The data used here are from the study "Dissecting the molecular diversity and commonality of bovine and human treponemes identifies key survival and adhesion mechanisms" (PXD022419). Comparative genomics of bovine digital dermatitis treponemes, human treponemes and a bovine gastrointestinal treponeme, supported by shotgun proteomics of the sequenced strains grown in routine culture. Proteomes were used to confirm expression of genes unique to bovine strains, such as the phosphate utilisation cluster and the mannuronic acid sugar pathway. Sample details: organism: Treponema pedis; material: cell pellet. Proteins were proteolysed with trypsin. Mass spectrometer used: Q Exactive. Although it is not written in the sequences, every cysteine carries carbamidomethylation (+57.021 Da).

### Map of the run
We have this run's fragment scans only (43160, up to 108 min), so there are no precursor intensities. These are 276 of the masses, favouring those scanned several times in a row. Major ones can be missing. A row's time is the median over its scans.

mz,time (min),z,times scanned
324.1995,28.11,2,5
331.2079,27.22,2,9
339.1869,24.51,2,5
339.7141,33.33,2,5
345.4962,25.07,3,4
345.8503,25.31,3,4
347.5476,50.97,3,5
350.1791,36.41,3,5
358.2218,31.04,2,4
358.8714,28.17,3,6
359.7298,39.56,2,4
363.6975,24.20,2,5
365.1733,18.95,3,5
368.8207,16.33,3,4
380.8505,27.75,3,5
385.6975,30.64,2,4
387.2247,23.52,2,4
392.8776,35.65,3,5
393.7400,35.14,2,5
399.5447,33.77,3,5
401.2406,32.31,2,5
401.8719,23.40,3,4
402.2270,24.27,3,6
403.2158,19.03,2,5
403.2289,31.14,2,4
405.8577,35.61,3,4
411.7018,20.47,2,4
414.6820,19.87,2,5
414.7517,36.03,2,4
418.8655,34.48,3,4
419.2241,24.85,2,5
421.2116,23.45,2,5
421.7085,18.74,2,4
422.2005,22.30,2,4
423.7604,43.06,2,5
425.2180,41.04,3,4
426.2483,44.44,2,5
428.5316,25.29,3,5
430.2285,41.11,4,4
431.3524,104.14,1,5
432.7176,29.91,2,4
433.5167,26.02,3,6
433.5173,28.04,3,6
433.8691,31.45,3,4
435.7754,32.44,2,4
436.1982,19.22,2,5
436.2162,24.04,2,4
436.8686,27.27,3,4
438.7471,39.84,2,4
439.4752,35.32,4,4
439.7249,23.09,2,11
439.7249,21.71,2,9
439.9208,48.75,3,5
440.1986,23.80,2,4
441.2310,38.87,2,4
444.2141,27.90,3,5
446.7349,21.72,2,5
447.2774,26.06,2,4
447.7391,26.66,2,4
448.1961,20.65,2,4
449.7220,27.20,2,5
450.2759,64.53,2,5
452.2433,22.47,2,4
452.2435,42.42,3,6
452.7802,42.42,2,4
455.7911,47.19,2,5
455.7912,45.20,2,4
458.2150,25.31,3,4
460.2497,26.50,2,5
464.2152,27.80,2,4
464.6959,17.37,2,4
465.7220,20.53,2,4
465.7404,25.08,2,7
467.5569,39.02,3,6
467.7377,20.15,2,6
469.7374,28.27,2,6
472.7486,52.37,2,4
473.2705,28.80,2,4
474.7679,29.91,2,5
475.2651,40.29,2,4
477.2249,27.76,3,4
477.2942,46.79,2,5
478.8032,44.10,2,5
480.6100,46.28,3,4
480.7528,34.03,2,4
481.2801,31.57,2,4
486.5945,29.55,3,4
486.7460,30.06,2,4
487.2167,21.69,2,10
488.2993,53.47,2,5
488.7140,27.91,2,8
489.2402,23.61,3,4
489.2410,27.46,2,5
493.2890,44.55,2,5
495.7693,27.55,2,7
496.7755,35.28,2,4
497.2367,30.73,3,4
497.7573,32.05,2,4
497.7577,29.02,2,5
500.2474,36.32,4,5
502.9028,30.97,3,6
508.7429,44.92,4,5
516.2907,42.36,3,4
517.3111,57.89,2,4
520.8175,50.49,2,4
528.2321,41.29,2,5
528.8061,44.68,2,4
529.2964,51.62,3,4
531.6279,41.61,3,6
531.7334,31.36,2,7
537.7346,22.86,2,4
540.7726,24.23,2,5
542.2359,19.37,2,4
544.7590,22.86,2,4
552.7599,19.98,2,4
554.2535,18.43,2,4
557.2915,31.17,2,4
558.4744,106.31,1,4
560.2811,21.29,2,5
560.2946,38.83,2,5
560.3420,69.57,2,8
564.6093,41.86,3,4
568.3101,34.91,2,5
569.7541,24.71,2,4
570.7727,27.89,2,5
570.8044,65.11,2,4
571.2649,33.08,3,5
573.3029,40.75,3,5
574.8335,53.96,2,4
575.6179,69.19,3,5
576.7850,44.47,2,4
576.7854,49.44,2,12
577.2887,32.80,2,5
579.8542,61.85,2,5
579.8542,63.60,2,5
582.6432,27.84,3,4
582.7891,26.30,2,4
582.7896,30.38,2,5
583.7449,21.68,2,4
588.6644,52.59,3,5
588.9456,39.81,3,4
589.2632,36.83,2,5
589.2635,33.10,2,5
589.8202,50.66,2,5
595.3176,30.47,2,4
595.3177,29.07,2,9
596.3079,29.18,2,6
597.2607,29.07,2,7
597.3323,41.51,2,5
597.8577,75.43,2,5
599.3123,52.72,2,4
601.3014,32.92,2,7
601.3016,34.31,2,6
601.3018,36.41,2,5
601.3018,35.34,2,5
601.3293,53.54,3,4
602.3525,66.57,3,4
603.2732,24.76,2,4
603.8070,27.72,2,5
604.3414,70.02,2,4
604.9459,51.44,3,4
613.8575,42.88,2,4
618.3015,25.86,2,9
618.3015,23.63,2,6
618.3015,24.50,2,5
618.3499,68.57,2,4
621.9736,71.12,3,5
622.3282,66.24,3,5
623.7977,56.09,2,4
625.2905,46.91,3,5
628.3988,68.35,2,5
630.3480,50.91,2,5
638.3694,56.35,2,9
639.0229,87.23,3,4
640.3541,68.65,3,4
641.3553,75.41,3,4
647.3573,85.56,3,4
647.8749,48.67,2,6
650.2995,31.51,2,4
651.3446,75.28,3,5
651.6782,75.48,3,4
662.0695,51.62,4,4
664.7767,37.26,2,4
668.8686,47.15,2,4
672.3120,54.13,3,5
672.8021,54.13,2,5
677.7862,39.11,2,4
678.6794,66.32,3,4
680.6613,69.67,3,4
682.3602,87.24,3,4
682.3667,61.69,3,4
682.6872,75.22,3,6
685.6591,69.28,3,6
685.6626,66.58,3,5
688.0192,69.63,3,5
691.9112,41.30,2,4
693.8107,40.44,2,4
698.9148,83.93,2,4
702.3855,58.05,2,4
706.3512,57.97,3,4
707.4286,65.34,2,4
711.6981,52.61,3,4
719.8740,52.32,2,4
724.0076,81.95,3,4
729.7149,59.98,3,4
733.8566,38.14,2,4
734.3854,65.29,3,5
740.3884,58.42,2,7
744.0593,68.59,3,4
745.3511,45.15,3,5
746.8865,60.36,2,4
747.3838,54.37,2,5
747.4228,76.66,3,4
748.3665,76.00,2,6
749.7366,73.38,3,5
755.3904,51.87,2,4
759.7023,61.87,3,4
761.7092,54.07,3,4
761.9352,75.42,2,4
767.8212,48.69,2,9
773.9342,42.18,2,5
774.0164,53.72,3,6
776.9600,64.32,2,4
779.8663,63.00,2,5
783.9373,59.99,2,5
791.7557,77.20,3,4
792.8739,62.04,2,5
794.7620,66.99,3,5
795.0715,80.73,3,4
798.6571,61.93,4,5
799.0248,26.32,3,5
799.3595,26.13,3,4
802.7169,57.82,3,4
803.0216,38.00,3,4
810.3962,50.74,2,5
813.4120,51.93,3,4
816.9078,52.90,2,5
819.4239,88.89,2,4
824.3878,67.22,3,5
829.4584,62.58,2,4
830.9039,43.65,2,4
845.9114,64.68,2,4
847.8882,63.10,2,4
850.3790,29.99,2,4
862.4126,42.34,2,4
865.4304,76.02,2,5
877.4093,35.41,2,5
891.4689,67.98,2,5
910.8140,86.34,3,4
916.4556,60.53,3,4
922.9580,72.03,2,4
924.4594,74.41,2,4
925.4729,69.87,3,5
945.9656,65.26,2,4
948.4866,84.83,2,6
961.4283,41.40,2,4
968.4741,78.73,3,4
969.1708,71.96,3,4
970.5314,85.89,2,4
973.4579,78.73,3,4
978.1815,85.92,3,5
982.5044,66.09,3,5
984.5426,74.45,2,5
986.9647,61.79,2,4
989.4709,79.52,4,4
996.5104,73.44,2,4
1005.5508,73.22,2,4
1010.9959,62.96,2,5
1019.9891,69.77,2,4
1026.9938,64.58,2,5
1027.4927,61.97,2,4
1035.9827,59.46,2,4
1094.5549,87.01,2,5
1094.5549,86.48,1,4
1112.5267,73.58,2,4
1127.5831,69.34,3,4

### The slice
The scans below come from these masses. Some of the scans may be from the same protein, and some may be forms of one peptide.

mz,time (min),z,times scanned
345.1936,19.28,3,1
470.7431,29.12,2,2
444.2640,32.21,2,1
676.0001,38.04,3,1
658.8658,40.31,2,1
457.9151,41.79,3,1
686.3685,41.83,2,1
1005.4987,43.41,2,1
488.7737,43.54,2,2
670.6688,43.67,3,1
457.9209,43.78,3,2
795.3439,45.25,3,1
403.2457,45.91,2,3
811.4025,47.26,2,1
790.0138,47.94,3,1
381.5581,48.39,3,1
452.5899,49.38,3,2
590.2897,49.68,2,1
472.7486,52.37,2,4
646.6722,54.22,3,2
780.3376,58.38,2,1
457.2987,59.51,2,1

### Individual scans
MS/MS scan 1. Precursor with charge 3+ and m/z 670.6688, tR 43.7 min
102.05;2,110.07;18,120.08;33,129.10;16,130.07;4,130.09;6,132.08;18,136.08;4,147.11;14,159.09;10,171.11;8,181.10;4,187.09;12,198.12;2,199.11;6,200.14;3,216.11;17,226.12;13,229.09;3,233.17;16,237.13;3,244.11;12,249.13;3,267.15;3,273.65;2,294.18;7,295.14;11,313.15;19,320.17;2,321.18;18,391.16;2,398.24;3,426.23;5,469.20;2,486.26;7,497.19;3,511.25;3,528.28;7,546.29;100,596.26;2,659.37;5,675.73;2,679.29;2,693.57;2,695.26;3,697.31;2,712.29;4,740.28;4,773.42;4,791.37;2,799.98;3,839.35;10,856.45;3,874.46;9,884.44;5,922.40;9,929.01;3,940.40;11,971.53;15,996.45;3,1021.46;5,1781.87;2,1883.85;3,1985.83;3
Labelled peaks:
* 110.07 = imm. H
* 129.10 = y1-H2O
* 130.09 = y1-NH3
* 147.11 = y1
* 159.09 = imm. W
* 171.11 = internal PT-CO
* 181.10 = internal PT-H2O
* 198.12 = internal PQ-CO
* 199.11 = internal PT
* 216.11 = a2
* 226.12 = internal PQ
* 229.09 = internal NN
* 237.13 = internal HV
* 244.11 = b2
* 273.65 = y5^2+
* 295.14 = internal PTN-H2O
* 313.15 = internal PTN
* 321.18 = y3
* 426.23 = internal PTNI
* 486.26 = y9^2+
* 497.19 = internal NNMH
* 528.28 = y5-H2O
* 546.29 = y5
* 659.37 = y6
* 740.28 = b6
* 773.42 = y7
* 839.35 = b7
* 856.45 = y8-H2O
* 874.46 = y8
* 922.40 = b8-H2O
* 940.40 = b8
* 971.53 = y9
* 1021.46 = b9-H2O
Putative peptide: GWNNMHVTVPTNIPQSSK, secure, 99%

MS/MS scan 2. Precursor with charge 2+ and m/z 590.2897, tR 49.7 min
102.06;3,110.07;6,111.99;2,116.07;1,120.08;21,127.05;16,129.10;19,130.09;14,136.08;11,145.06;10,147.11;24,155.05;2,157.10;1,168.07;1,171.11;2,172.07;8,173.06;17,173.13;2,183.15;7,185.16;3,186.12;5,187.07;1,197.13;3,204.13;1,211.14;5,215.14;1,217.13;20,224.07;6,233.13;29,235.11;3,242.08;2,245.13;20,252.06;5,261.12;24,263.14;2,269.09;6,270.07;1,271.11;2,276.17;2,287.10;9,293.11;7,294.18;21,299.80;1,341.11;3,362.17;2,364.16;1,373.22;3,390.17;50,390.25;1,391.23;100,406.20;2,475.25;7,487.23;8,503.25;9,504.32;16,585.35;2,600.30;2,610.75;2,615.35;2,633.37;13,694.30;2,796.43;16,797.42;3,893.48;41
Labelled peaks:
* 102.06 = imm. E
* 120.08 = imm. F
* 129.10 = y1-H2O
* 130.09 = y1-NH3
* 136.08 = imm. Y
* 145.06 = a2
* 147.11 = y1
* 155.05 = b2-H2O
* 172.07 = internal GN
* 173.06 = b2
* 183.15 = internal IP-CO
* 211.14 = internal IP
* 217.13 = internal PF-CO
* 233.13 = internal PY-CO
* 245.13 = internal PF
* 261.12 = internal PY
* 269.09 = b3-H2O
* 270.07 = b3-NH3
* 276.17 = y2-H2O
* 287.10 = b3
* 293.11 = internal YE
* 294.18 = y2
* 373.22 = y3-H2O
* 390.17 = internal PYE
* 391.23 = y3
* 406.20 = internal YEI
* 503.25 = internal PYEI
* 504.32 = y4
* 600.30 = internal PYEIP
* 615.35 = y5-H2O
* 633.37 = y5
* 796.43 = y6
* 893.48 = y7
Putative peptide: DGNPYEIPFK, secure, 99%

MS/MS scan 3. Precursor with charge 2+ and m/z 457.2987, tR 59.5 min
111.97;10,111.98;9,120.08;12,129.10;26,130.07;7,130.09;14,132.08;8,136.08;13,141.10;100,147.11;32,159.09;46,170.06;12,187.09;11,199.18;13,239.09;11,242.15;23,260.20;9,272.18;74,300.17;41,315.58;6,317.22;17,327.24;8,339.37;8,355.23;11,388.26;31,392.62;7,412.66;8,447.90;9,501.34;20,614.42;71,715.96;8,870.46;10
Labelled peaks:
* 129.10 = y1-H2O
* 130.09 = y1-NH3
* 147.11 = y1
* 159.09 = imm. W
* 242.15 = internal LAG
* 260.20 = y2
* 272.18 = a2
* 300.17 = b2
* 317.22 = y3
* 355.23 = internal ILAG
* 388.26 = y4
* 501.34 = y5
* 614.42 = y6
Putative peptide: IWILAGLK, secure, 99%

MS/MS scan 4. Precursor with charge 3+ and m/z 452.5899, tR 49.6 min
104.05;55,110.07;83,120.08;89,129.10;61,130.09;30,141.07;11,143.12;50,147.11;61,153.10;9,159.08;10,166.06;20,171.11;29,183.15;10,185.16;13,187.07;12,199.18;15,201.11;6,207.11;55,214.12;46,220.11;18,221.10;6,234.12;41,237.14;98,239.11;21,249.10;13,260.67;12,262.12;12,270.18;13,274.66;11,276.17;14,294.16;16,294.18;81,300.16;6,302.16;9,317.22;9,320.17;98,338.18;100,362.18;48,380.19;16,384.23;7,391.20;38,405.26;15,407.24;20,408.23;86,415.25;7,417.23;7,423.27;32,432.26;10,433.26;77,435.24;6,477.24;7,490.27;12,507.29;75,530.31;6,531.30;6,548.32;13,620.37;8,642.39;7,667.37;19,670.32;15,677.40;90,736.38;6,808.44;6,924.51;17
Labelled peaks:
* 104.05 = imm. M
* 110.07 = imm. H
* 120.08 = imm. F
* 129.10 = y1-H2O
* 130.09 = y1-NH3
* 143.12 = internal GL-CO
* 147.11 = y1
* 171.11 = internal GL
* 214.12 = internal VN
* 221.10 = internal HT-H2O
* 234.12 = internal NF-CO
* 237.14 = b2
* 239.11 = internal HT
* 262.12 = internal NF
* 270.18 = internal GLV
* 274.66 = b5^2+
* 276.17 = y2-H2O
* 294.18 = y2
* 320.17 = b3-H2O
* 338.18 = b3
* 384.23 = internal GLVN
* 391.20 = y3-NH3
* 408.23 = y3
* 433.26 = b4-H2O
* 490.27 = y4-NH3
* 507.29 = y4
* 530.31 = b5-H2O
* 548.32 = b5
* 620.37 = y5
* 677.40 = y6
* 736.38 = b7
* 808.44 = y7
Putative peptide: VHTLPMGLVNFK, secure, 99%

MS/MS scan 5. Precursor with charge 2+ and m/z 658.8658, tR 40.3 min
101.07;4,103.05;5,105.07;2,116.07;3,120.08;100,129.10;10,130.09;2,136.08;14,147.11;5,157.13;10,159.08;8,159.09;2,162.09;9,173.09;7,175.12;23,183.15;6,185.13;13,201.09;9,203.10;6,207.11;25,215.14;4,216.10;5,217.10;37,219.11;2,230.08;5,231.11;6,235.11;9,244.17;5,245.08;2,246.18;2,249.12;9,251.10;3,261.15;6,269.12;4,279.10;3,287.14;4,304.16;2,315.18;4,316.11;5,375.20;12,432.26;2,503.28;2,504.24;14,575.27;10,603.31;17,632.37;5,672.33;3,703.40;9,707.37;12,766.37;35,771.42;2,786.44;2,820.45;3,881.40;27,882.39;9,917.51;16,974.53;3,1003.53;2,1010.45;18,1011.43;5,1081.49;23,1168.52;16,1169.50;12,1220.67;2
Labelled peaks:
* 101.07 = imm. Q
* 120.08 = imm. F
* 129.10 = y1-H2O
* 130.09 = y1-NH3
* 147.11 = y1
* 157.13 = a2
* 185.13 = b2
* 244.17 = a3
* 246.18 = y2
* 269.12 = internal ASQ-H2O
* 287.14 = internal ASQ
* 503.28 = y5
* 707.37 = y7
* 820.45 = y8
* 917.51 = y9
Putative peptide: IASQPIGFGAEVK, secure, 99%
Likely also present: FSAEDYVEAER (2+, m/z 658.30): y1 175.12, b2 235.11, y2 304.16, y3 375.20, y4 504.24, y5 603.31, y6 766.37, y7 881.40, y8 1010.45, y9 1081.49, y10 1168.52

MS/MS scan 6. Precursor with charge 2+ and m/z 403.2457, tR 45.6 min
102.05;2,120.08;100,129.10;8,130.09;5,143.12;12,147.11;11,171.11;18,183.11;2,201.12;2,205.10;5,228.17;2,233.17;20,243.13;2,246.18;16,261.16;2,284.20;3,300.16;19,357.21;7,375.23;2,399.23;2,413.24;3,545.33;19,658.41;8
Labelled peaks:
* 102.05 = imm. E
* 120.08 = imm. F
* 129.10 = y1-H2O
* 130.09 = y1-NH3
* 143.12 = internal LG-CO
* 147.11 = y1
* 171.11 = internal LG
* 228.17 = y2-H2O
* 233.17 = a2
* 243.13 = internal LE
* 246.18 = y2
* 261.16 = b2
* 284.20 = internal LGL
* 300.16 = internal GLE
* 357.21 = y3-H2O
* 375.23 = y3
* 399.23 = internal GLEV
* 413.24 = internal LGLE
* 545.33 = y5
* 658.41 = y6
Putative peptide: FLGLEVK, secure, 99%

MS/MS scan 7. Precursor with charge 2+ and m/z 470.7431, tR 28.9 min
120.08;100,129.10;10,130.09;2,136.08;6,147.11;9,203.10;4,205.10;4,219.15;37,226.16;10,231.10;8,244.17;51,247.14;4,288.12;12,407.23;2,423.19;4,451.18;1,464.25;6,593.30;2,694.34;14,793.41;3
Labelled peaks:
* 120.08 = imm. F
* 129.10 = y1-H2O
* 130.09 = y1-NH3
* 136.08 = imm. Y
* 147.11 = y1
* 203.10 = internal TE-CO
* 219.15 = a2
* 226.16 = y2-H2O
* 231.10 = internal TE
* 244.17 = y2
* 247.14 = b2
* 288.12 = internal TEG
* 407.23 = y3
* 451.18 = internal TEGY
* 464.25 = y4
* 593.30 = y5
* 694.34 = y6
* 793.41 = y7
Putative peptide: FVTEGYPK, secure, 99%

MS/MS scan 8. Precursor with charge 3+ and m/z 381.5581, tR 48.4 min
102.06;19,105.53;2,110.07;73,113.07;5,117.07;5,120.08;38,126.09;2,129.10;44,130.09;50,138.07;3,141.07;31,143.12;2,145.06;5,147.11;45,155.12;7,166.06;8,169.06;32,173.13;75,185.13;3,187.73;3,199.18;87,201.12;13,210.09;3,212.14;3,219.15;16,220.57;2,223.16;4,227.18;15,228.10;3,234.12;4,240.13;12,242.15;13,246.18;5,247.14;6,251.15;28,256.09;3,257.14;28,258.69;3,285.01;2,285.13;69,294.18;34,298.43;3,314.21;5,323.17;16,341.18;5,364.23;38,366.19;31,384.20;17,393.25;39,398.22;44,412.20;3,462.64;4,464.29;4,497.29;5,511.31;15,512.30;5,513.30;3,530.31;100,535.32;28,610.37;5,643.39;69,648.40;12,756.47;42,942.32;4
Labelled peaks:
* 102.06 = a1
* 110.07 = imm. H
* 117.07 = internal GS-CO
* 120.08 = imm. F
* 129.10 = y1-H2O
* 130.09 = y1-NH3
* 145.06 = internal GS
* 147.11 = y1
* 169.06 = b2-H2O
* 173.13 = internal SL-CO
* 199.18 = internal LL-CO
* 201.12 = internal SL
* 219.15 = internal FV-CO
* 223.16 = internal LH-CO
* 227.18 = internal LL
* 246.18 = y2
* 247.14 = internal FV
* 251.15 = internal LH
* 256.09 = b3-H2O
* 257.14 = y4-NH3^2+
* 285.13 = internal HF
* 314.21 = internal SLL
* 364.23 = internal LLH
* 384.20 = internal HFV
* 393.25 = y3
* 398.22 = internal LHF
* 497.29 = internal LHFV
* 511.31 = internal LLHF
* 512.30 = y4-H2O
* 530.31 = y4
* 643.39 = y5
* 756.47 = y6
Putative peptide: EGSLLLHFVK, secure, 99%

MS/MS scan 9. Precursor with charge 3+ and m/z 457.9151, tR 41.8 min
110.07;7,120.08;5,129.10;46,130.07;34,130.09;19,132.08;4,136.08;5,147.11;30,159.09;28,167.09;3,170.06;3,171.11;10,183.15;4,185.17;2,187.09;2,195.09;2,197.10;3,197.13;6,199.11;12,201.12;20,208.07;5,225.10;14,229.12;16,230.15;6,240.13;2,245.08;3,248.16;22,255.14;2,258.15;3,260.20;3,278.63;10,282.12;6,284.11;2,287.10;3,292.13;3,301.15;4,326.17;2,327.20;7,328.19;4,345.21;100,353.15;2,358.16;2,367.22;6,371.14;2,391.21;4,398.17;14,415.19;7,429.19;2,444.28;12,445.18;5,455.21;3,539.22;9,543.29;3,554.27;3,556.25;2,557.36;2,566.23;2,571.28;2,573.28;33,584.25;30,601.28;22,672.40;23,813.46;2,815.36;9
Labelled peaks:
* 129.10 = y1-H2O
* 130.09 = y1-NH3
* 147.11 = y1
* 159.09 = imm. W
* 171.11 = internal PT-CO
* 197.13 = internal VP
* 199.11 = internal PT
* 201.12 = internal DI-CO
* 229.12 = internal DI
* 230.15 = y2-H2O
* 248.16 = y2
* 287.10 = internal GDN
* 292.13 = b5-H2O^2+
* 301.15 = b3
* 327.20 = y3-H2O
* 328.19 = y3-NH3
* 345.21 = y3
* 398.17 = b4-NH3
* 415.19 = b4
* 444.28 = y4
* 554.27 = b10-NH3^2+
* 557.36 = y5
* 573.28 = a5
* 584.25 = b5-NH3
* 601.28 = b5
* 672.40 = y6
* 815.36 = b7
Putative peptide: KGDNWVDIVPTK, secure, 99%

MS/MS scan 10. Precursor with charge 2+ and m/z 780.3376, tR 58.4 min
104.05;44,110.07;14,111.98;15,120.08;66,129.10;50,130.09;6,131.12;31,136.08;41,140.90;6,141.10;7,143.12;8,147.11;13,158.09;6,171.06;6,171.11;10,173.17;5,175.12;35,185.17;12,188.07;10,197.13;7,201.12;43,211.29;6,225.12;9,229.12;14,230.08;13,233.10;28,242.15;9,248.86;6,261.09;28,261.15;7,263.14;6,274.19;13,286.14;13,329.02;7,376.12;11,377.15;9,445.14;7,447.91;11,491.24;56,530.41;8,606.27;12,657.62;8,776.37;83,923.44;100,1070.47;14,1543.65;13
Labelled peaks:
* 104.05 = imm. M
* 120.08 = imm. F
* 143.12 = internal GL-CO
* 158.09 = y1-NH3
* 171.11 = internal GL
* 175.12 = y1
* 201.12 = internal LD-CO
* 229.12 = internal LD
* 230.08 = internal DN
* 233.10 = a2
* 261.09 = b2
* 286.14 = internal GLD
* 376.12 = b3
* 377.15 = internal DNF
* 491.24 = y4
* 606.27 = y5
* 776.37 = y7
* 923.44 = y8
Putative peptide: MEDNFFGLDANMR, secure, 99%

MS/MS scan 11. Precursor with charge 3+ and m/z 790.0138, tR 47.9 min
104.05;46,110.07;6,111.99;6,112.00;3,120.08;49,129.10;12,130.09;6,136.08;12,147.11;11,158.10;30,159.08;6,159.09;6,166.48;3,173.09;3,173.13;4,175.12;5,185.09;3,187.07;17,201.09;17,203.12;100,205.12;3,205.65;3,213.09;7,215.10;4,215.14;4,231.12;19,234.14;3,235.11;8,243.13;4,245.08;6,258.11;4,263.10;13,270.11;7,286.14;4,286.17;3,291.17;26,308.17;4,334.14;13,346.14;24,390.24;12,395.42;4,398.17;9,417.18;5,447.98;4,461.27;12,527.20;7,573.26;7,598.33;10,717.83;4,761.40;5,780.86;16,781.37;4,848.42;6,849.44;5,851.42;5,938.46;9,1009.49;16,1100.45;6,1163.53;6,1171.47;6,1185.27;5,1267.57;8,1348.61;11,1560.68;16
Labelled peaks:
* 104.05 = imm. M
* 110.07 = imm. H
* 120.08 = imm. F
* 129.10 = y1-H2O
* 130.09 = y1-NH3
* 136.08 = imm. Y
* 147.11 = y1
* 159.08 = internal DA-CO
* 159.09 = imm. W
* 185.09 = internal PD-CO
* 187.07 = internal DA
* 203.12 = a2
* 213.09 = internal PD
* 215.10 = internal VD
* 231.12 = b2
* 234.14 = y2
* 235.11 = internal FD-CO
* 245.08 = internal DE
* 258.11 = internal QE
* 263.10 = internal FD
* 270.11 = internal PDG
* 286.14 = internal VDA
* 291.17 = y3
* 308.17 = internal HAV
* 334.14 = internal DAF
* 346.14 = b3
* 390.24 = y4
* 398.17 = internal PDGQ
* 417.18 = b4
* 461.27 = y5
* 573.26 = y10-H2O^2+
* 598.33 = y6
* 761.40 = y7
* 780.86 = y14^2+
* 848.42 = y8
* 1163.53 = y10
* 1348.61 = y12
* 1560.68 = y14
Putative peptide: MVDAFDEPDGQEWSYHAVGSK, secure, 99%
Likely also present: AEIEEASSFLAEER (2+, m/z 790.88): y1 175.12, b2 201.09, y7 851.42, y8 938.46, y9 1009.49, y11 1267.57

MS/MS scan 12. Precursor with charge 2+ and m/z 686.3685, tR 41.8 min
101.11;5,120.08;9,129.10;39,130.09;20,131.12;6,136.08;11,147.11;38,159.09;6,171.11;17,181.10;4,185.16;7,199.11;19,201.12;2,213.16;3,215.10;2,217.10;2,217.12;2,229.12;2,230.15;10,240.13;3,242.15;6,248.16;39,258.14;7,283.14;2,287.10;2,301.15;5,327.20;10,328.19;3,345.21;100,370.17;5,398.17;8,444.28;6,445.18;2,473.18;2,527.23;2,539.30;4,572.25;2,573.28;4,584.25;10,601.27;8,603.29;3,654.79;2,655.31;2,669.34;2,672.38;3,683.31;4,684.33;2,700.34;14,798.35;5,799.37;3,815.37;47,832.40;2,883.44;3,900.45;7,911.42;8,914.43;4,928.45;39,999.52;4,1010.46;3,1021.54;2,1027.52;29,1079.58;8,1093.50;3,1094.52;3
The same neutral mass as scan 9, at another charge and at about the same time. Recurring here: scan 9's b3, b5, b7, y1, y2, y3 and y4.
Labelled peaks:
* 101.11 = a1
* 129.10 = y1-H2O
* 130.09 = y1-NH3
* 147.11 = y1
* 159.09 = imm. W
* 171.11 = internal PT-CO
* 181.10 = internal PT-H2O
* 185.16 = internal IV-CO
* 199.11 = internal PT
* 201.12 = internal DI-CO
* 213.16 = internal IV
* 215.10 = internal VD
* 229.12 = internal DI
* 230.15 = y2-H2O
* 248.16 = y2
* 283.14 = b3-H2O
* 287.10 = internal GDN
* 301.15 = b3
* 327.20 = y3-H2O
* 328.19 = y3-NH3
* 345.21 = y3
* 398.17 = b4-NH3
* 444.28 = y4
* 473.18 = internal GDNW
* 573.28 = a5
* 584.25 = b5-NH3
* 601.27 = b5
* 683.31 = b6-NH3
* 700.34 = b6
* 798.35 = b7-NH3
* 815.37 = b7
* 928.45 = b8
* 999.52 = a9
* 1027.52 = b9
Putative peptide: KGDNWVDIVPTK, secure, 99%

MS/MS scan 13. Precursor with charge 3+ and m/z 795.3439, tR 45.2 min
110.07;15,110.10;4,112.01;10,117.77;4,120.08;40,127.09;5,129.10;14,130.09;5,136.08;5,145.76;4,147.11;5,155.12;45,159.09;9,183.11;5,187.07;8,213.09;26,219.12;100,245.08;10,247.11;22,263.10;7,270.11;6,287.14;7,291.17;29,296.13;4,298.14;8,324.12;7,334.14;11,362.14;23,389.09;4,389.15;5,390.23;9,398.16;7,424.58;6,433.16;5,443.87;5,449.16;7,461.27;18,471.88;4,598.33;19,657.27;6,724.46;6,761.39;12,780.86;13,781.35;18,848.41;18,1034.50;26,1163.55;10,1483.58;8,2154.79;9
Against scan 11, this peptide measures about 15.99 Da heavier. The peaks in common include that scan's y1, y3, y4, y5, y6, y7, y10 and y14^2+. Moved by the same mass: that scan's b2 to 247.11, b3 to 362.14.
Labelled peaks:
* 110.07 = imm. H
* 120.08 = imm. F
* 129.10 = y1-H2O
* 130.09 = y1-NH3
* 136.08 = imm. Y
* 147.11 = y1
* 159.09 = imm. W
* 183.11 = b2-CH4SO
* 187.07 = internal DA
* 213.09 = internal PD
* 219.12 = a2
* 245.08 = internal DE
* 247.11 = b2
* 263.10 = internal FD
* 270.11 = internal PDG
* 291.17 = y3
* 298.14 = b3-CH4SO
* 334.14 = internal DAF
* 362.14 = b3
* 390.23 = y4
* 398.16 = internal PDGQ
* 449.16 = internal DAFD
* 461.27 = y5
* 598.33 = y6
* 761.39 = y7
* 780.86 = y14^2+
* 1034.50 = y9
* 1163.55 = y10
Putative peptide: M(ox)VDAFDEPDGQEWSYHAVGSK, secure, 99%

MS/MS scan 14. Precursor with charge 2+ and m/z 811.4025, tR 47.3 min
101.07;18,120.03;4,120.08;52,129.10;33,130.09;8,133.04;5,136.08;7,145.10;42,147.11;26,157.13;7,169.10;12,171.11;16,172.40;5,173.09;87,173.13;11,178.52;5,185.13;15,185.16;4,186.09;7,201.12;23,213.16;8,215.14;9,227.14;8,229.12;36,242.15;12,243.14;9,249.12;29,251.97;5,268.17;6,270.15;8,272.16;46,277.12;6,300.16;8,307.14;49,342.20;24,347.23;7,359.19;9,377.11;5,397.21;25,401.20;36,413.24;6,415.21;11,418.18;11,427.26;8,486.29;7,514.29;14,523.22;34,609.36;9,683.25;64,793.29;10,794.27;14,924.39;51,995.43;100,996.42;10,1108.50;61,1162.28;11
Labelled peaks:
* 101.07 = imm. Q
* 129.10 = y1-H2O
* 130.09 = y1-NH3
* 133.04 = imm. C(cam)
* 145.10 = a2
* 147.11 = y1
* 157.13 = internal IA-CO
* 171.11 = internal AV
* 173.09 = b2
* 185.13 = internal IA
* 201.12 = internal VE-CO
* 215.14 = internal EL-CO
* 229.12 = internal VE
* 242.15 = internal LQ
* 243.14 = internal EL
* 272.16 = b3
* 300.16 = internal AVE
* 307.14 = y2
* 342.20 = internal VEL
* 377.11 = internal CSE
* 401.20 = b4
* 413.24 = internal AVEL
* 418.18 = y3-H2O
* 427.26 = internal ELIA
* 486.29 = a5
* 514.29 = b5
* 523.22 = y4
* 609.36 = b6-H2O
* 683.25 = y5
* 924.39 = y7
* 995.43 = y8
Putative peptide: TAVELIALQCSECK, secure, 99%

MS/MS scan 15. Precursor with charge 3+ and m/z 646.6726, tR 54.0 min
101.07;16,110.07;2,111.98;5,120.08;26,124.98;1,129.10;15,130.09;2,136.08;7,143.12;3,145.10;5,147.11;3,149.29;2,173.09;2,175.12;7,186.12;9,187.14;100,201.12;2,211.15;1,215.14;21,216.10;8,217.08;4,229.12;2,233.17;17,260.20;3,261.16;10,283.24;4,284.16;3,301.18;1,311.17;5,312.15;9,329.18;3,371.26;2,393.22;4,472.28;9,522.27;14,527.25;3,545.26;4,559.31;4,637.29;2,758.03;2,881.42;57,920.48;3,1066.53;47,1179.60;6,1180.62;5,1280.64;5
Labelled peaks:
* 120.08 = imm. F
* 175.12 = y1
* 186.12 = internal GK
* 187.14 = a2
* 201.12 = internal ID-CO
* 215.14 = b2
* 216.10 = internal NT
* 217.08 = internal DT
* 229.12 = internal ID
* 311.17 = internal TLN-H2O
* 312.15 = b3-H2O
* 329.18 = internal TLN
* 393.22 = y3
* 522.27 = y4
* 637.29 = y5
* 881.42 = y7
* 1066.53 = y9
* 1179.60 = y10
* 1280.64 = y11
Putative peptide: TIDTLNTIGKPFDEAFR, secure, 98%

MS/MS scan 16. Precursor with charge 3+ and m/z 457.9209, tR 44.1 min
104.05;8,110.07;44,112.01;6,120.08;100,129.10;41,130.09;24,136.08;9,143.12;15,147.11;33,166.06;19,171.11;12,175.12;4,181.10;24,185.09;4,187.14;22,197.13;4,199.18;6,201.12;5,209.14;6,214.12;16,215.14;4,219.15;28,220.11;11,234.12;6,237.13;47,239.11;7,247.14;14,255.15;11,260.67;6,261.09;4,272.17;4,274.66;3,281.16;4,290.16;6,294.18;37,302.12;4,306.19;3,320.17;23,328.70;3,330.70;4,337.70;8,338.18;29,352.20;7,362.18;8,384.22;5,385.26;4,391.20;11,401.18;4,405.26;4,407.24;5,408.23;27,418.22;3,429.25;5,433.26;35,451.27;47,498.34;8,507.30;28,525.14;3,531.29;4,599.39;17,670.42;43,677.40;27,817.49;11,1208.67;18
Compared with scan 4, this peptide measures about 15.99 Da heavier. The peaks in common include scan 4's b2, b3, b5^2+, y1, y2, y3, y4 and y6.
Labelled peaks:
* 104.05 = imm. M
* 110.07 = imm. H
* 120.08 = imm. F
* 129.10 = y1-H2O
* 130.09 = y1-NH3
* 143.12 = internal GL-CO
* 147.11 = y1
* 171.11 = internal GL
* 187.14 = internal TL-CO
* 197.13 = internal TL-H2O
* 209.14 = a2
* 214.12 = internal VN
* 215.14 = internal TL
* 237.13 = b2
* 239.11 = internal HT
* 274.66 = b5^2+
* 294.18 = y2
* 302.12 = internal PM(ox)G
* 320.17 = b3-H2O
* 338.18 = b3
* 352.20 = internal HTL
* 384.22 = internal GLVN
* 391.20 = y3-NH3
* 408.23 = y3
* 433.26 = b4-H2O
* 451.27 = b4
* 507.30 = y4
* 531.29 = b10-NH3^2+
* 677.40 = y6
* 1208.67 = y11-CH4SO
Putative peptide: VHTLPM(ox)GLVNFK, secure, 99%
Likely also present: VFATIIPR (2+, m/z 458.79): y1 175.12, b2 247.14, y2 272.17, y3 385.26, y4 498.34, y5 599.39, y6 670.42, y7 817.49

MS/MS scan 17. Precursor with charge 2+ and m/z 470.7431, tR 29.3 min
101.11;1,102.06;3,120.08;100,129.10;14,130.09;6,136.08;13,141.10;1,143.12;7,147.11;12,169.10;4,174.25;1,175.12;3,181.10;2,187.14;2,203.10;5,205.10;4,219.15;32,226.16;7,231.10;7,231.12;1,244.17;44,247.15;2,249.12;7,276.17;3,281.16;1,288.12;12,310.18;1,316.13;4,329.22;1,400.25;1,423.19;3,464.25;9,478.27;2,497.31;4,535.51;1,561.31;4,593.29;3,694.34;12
Same precursor as scan 7 and at about the same time. The peaks in common include scan 7's b2, y1, y2, y4, y5 and y6.
Labelled peaks:
* 101.11 = imm. K
* 102.06 = imm. E
* 120.08 = imm. F
* 129.10 = y1-H2O
* 130.09 = y1-NH3
* 136.08 = imm. Y
* 147.11 = y1
* 219.15 = a2
* 226.16 = y2-H2O
* 244.17 = y2
* 247.15 = b2
* 288.12 = internal TEG
* 464.25 = y4
* 593.29 = y5
* 694.34 = y6
Putative peptide: FVTEGYPK, secure, 99%

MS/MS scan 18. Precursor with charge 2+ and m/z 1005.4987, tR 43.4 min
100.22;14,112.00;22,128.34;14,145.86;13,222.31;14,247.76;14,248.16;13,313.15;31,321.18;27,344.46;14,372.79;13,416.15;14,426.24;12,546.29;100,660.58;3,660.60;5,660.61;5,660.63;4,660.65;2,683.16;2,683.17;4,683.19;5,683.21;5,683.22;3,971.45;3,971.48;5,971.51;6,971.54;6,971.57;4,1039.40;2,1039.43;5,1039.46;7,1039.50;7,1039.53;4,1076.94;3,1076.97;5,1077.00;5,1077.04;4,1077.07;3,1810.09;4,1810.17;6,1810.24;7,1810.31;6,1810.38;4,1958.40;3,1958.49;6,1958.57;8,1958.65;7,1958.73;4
The same neutral mass as scan 1, at another charge and at about the same time. The peaks in common include scan 1's y3, y5 and y9.
Labelled peaks:
* 313.15 = internal PTN
* 321.18 = y3
* 426.24 = internal PTNI
* 546.29 = y5
* 971.51 = y9
* 1039.46 = b9
Putative peptide: GWNNMHVTVPTNIPQSSK, uncertain, 60%

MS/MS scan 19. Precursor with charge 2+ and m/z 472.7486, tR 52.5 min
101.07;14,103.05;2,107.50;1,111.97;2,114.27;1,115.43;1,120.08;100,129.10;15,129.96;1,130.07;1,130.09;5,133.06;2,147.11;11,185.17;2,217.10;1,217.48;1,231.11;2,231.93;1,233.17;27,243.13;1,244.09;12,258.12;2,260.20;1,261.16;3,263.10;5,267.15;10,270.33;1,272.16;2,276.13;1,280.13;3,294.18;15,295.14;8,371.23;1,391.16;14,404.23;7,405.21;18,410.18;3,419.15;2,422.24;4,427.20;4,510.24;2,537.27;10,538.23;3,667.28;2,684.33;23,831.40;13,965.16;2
Labelled peaks:
* 101.07 = imm. Q
* 120.08 = imm. F
* 129.10 = y1-H2O
* 130.09 = y1-NH3
* 147.11 = y1
* 233.17 = a2
* 244.09 = internal DQ
* 261.16 = b2
* 263.10 = internal FD
* 267.15 = internal FF-CO
* 276.13 = internal QF
* 294.18 = y2
* 295.14 = internal FF
* 391.16 = internal FDQ
* 404.23 = y3-H2O
* 405.21 = y3-NH3
* 422.24 = y3
* 537.27 = y4
* 538.23 = internal FFDQ
* 684.33 = y5
* 831.40 = y6
Putative peptide: IFFDQFK, secure, 99%

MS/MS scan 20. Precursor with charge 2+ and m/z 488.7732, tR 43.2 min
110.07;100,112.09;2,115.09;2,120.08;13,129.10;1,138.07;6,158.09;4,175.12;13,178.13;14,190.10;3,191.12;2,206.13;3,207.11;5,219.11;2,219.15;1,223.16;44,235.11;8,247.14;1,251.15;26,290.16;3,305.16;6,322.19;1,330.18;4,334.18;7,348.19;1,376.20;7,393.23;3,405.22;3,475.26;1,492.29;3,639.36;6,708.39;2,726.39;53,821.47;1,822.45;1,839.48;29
Labelled peaks:
* 110.07 = imm. H
* 112.09 = imm. R-NH3
* 120.08 = imm. F
* 158.09 = y1-NH3
* 175.12 = y1
* 191.12 = internal AF-CO
* 207.11 = internal SF-CO
* 219.11 = internal AF
* 219.15 = internal FV-CO
* 223.16 = a2
* 235.11 = internal SF
* 247.14 = internal FV
* 251.15 = b2
* 305.16 = y2-NH3
* 322.19 = y2
* 330.18 = internal LSF-H2O
* 334.18 = internal SFV
* 348.19 = internal LSF
* 376.20 = y3-NH3
* 393.23 = y3
* 405.22 = internal SFVA
* 475.26 = y4-NH3
* 492.29 = y4
* 639.36 = y5
* 708.39 = y6-H2O
* 726.39 = y6
* 821.47 = y7-H2O
* 822.45 = y7-NH3
* 839.48 = y7
Putative peptide: HLSFVAFR, secure, 99%

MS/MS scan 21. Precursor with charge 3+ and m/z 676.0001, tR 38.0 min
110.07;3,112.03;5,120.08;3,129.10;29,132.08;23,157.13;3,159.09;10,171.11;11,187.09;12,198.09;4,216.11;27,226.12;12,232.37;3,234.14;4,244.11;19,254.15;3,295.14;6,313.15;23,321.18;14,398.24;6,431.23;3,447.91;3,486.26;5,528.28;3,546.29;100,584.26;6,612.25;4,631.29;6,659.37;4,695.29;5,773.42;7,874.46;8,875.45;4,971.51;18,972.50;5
Against scan 1, this peptide measures about 15.99 Da heavier. The peaks in common include that scan's b2, y3, y5, y6, y7, y8, y9 and y9^2+.
Labelled peaks:
* 110.07 = imm. H
* 129.10 = y1-H2O
* 159.09 = imm. W
* 216.11 = a2
* 226.12 = internal PQ
* 234.14 = y2
* 244.11 = b2
* 295.14 = internal PTN-H2O
* 313.15 = internal PTN
* 321.18 = y3
* 431.23 = y4-H2O
* 486.26 = y9^2+
* 528.28 = y5-H2O
* 546.29 = y5
* 659.37 = y6
* 773.42 = y7
* 874.46 = y8
* 971.51 = y9
Putative peptide: GWNNM(ox)HVTVPTNIPQSSK, probable, 90%

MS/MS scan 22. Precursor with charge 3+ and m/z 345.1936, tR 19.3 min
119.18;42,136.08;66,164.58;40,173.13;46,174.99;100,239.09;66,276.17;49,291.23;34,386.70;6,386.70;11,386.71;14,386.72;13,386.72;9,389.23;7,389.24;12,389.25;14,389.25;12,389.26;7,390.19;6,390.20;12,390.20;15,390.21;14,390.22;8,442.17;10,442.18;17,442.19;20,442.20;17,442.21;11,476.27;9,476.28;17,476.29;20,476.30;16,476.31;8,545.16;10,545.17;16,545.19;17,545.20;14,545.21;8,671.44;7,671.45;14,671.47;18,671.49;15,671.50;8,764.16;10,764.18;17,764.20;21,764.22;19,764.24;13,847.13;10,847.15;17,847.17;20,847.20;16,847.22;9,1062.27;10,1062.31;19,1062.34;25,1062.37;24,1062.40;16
Labelled peaks:
* 164.58 = b3-NH3^2+
* 276.17 = y2
* 389.25 = y3
* 442.19 = b4-NH3
* 476.29 = y4
Putative peptide: KSENVSITR, probable, 90%

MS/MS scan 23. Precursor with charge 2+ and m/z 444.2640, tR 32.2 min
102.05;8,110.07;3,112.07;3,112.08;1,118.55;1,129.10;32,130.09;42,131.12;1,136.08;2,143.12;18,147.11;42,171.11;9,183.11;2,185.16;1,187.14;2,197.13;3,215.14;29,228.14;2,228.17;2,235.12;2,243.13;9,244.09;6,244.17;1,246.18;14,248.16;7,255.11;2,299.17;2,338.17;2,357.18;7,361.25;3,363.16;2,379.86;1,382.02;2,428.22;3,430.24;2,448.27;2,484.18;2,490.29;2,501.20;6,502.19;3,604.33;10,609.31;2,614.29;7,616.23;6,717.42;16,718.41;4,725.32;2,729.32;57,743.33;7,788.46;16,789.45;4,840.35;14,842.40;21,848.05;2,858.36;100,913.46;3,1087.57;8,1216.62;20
Labelled peaks:
* 102.05 = imm. E
* 129.10 = y1-H2O
* 130.09 = y1-NH3
* 143.12 = a2
* 147.11 = y1
* 171.11 = b2
* 248.16 = y2
* 299.17 = internal ALN
* 357.18 = internal LNE
* 361.25 = y3
* 428.22 = internal ALNE
* 490.29 = y4
* 604.33 = y5
* 717.42 = y6
* 788.46 = y7
Putative peptide: VALNELTK, secure, 99%

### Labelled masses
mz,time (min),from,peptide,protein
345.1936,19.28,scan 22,KSENVSITR,clpX
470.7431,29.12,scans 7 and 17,FVTEGYPK,Flagellar filament outer layer protein FlaA (S6A958)
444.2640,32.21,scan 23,VALNELTK,clpX
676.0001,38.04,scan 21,GWNNM(ox)HVTVPTNIPQSSK,Flagellar filament outer layer protein FlaA (S6A958)
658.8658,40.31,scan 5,IASQPIGFGAEVK,a variant or close relative of clpX
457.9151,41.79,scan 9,KGDNWVDIVPTK,Flagellar filament outer layer protein FlaA (S6A958)
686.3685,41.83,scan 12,KGDNWVDIVPTK,Flagellar filament outer layer protein FlaA (S6A958)
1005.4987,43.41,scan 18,GWNNMHVTVPTNIPQSSK (uncertain),"Flagellar filament outer layer protein FlaA (S6A958), if the peptide is right"
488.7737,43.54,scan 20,HLSFVAFR,Flagellar filament outer layer protein FlaA (S6A958)
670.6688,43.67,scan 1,GWNNMHVTVPTNIPQSSK,Flagellar filament outer layer protein FlaA (S6A958)
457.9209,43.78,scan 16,VHTLPM(ox)GLVNFK,Flagellar filament outer layer protein FlaA (S6A958)
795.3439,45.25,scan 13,M(ox)VDAFDEPDGQEWSYHAVGSK,Flagellar filament outer layer protein FlaA (S6A958)
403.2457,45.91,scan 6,FLGLEVK,Flagellar filament outer layer protein FlaA (S6A958)
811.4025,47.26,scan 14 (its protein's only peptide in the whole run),TAVELIALQCSECK,rpmG (rests on one peptide)
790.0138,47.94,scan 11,MVDAFDEPDGQEWSYHAVGSK,Flagellar filament outer layer protein FlaA (S6A958)
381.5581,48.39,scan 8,EGSLLLHFVK,DUF306 domain-containing protein (S6A8J9)
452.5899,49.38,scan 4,VHTLPMGLVNFK,Flagellar filament outer layer protein FlaA (S6A958)
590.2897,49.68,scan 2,DGNPYEIPFK,Flagellar filament outer layer protein FlaA (S6A958)
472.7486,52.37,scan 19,IFFDQFK,Flagellar filament outer layer protein FlaA (S6A958)
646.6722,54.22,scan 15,TIDTLNTIGKPFDEAFR,DUF306 domain-containing protein (S6A8J9)
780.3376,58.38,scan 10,MEDNFFGLDANMR,DUF306 domain-containing protein (S6A8J9)
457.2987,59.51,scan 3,IWILAGLK,DUF306 domain-containing protein (S6A8J9)

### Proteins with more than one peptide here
- Scans 1, 2, 4, 6, 7, 9, 11, 12, 13, 16, 17, 19, 20 and 21: 9 peptides of Flagellar filament outer layer protein FlaA (TPE_2527, S6A958, Treponema pedis). These scans cover residues 1-29, 52-58, 62-83, 113-142, 149-156 and 170-176 of its 214 residues. Scan 18 may belong here too.
- Scans 3, 8, 10 and 15: 4 peptides of DUF306 domain-containing protein (TPE_1464, S6A8J9, Treponema pedis). These scans cover residues 56-76, 123-139 and 161-170 of its 171 residues.
- Scans 5, 22 and 23: 3 peptides of ATP-dependent Clp protease ATP-binding subunit ClpX (clpX, A0A0B7GR45, Treponema phagedenis) or of its close relatives.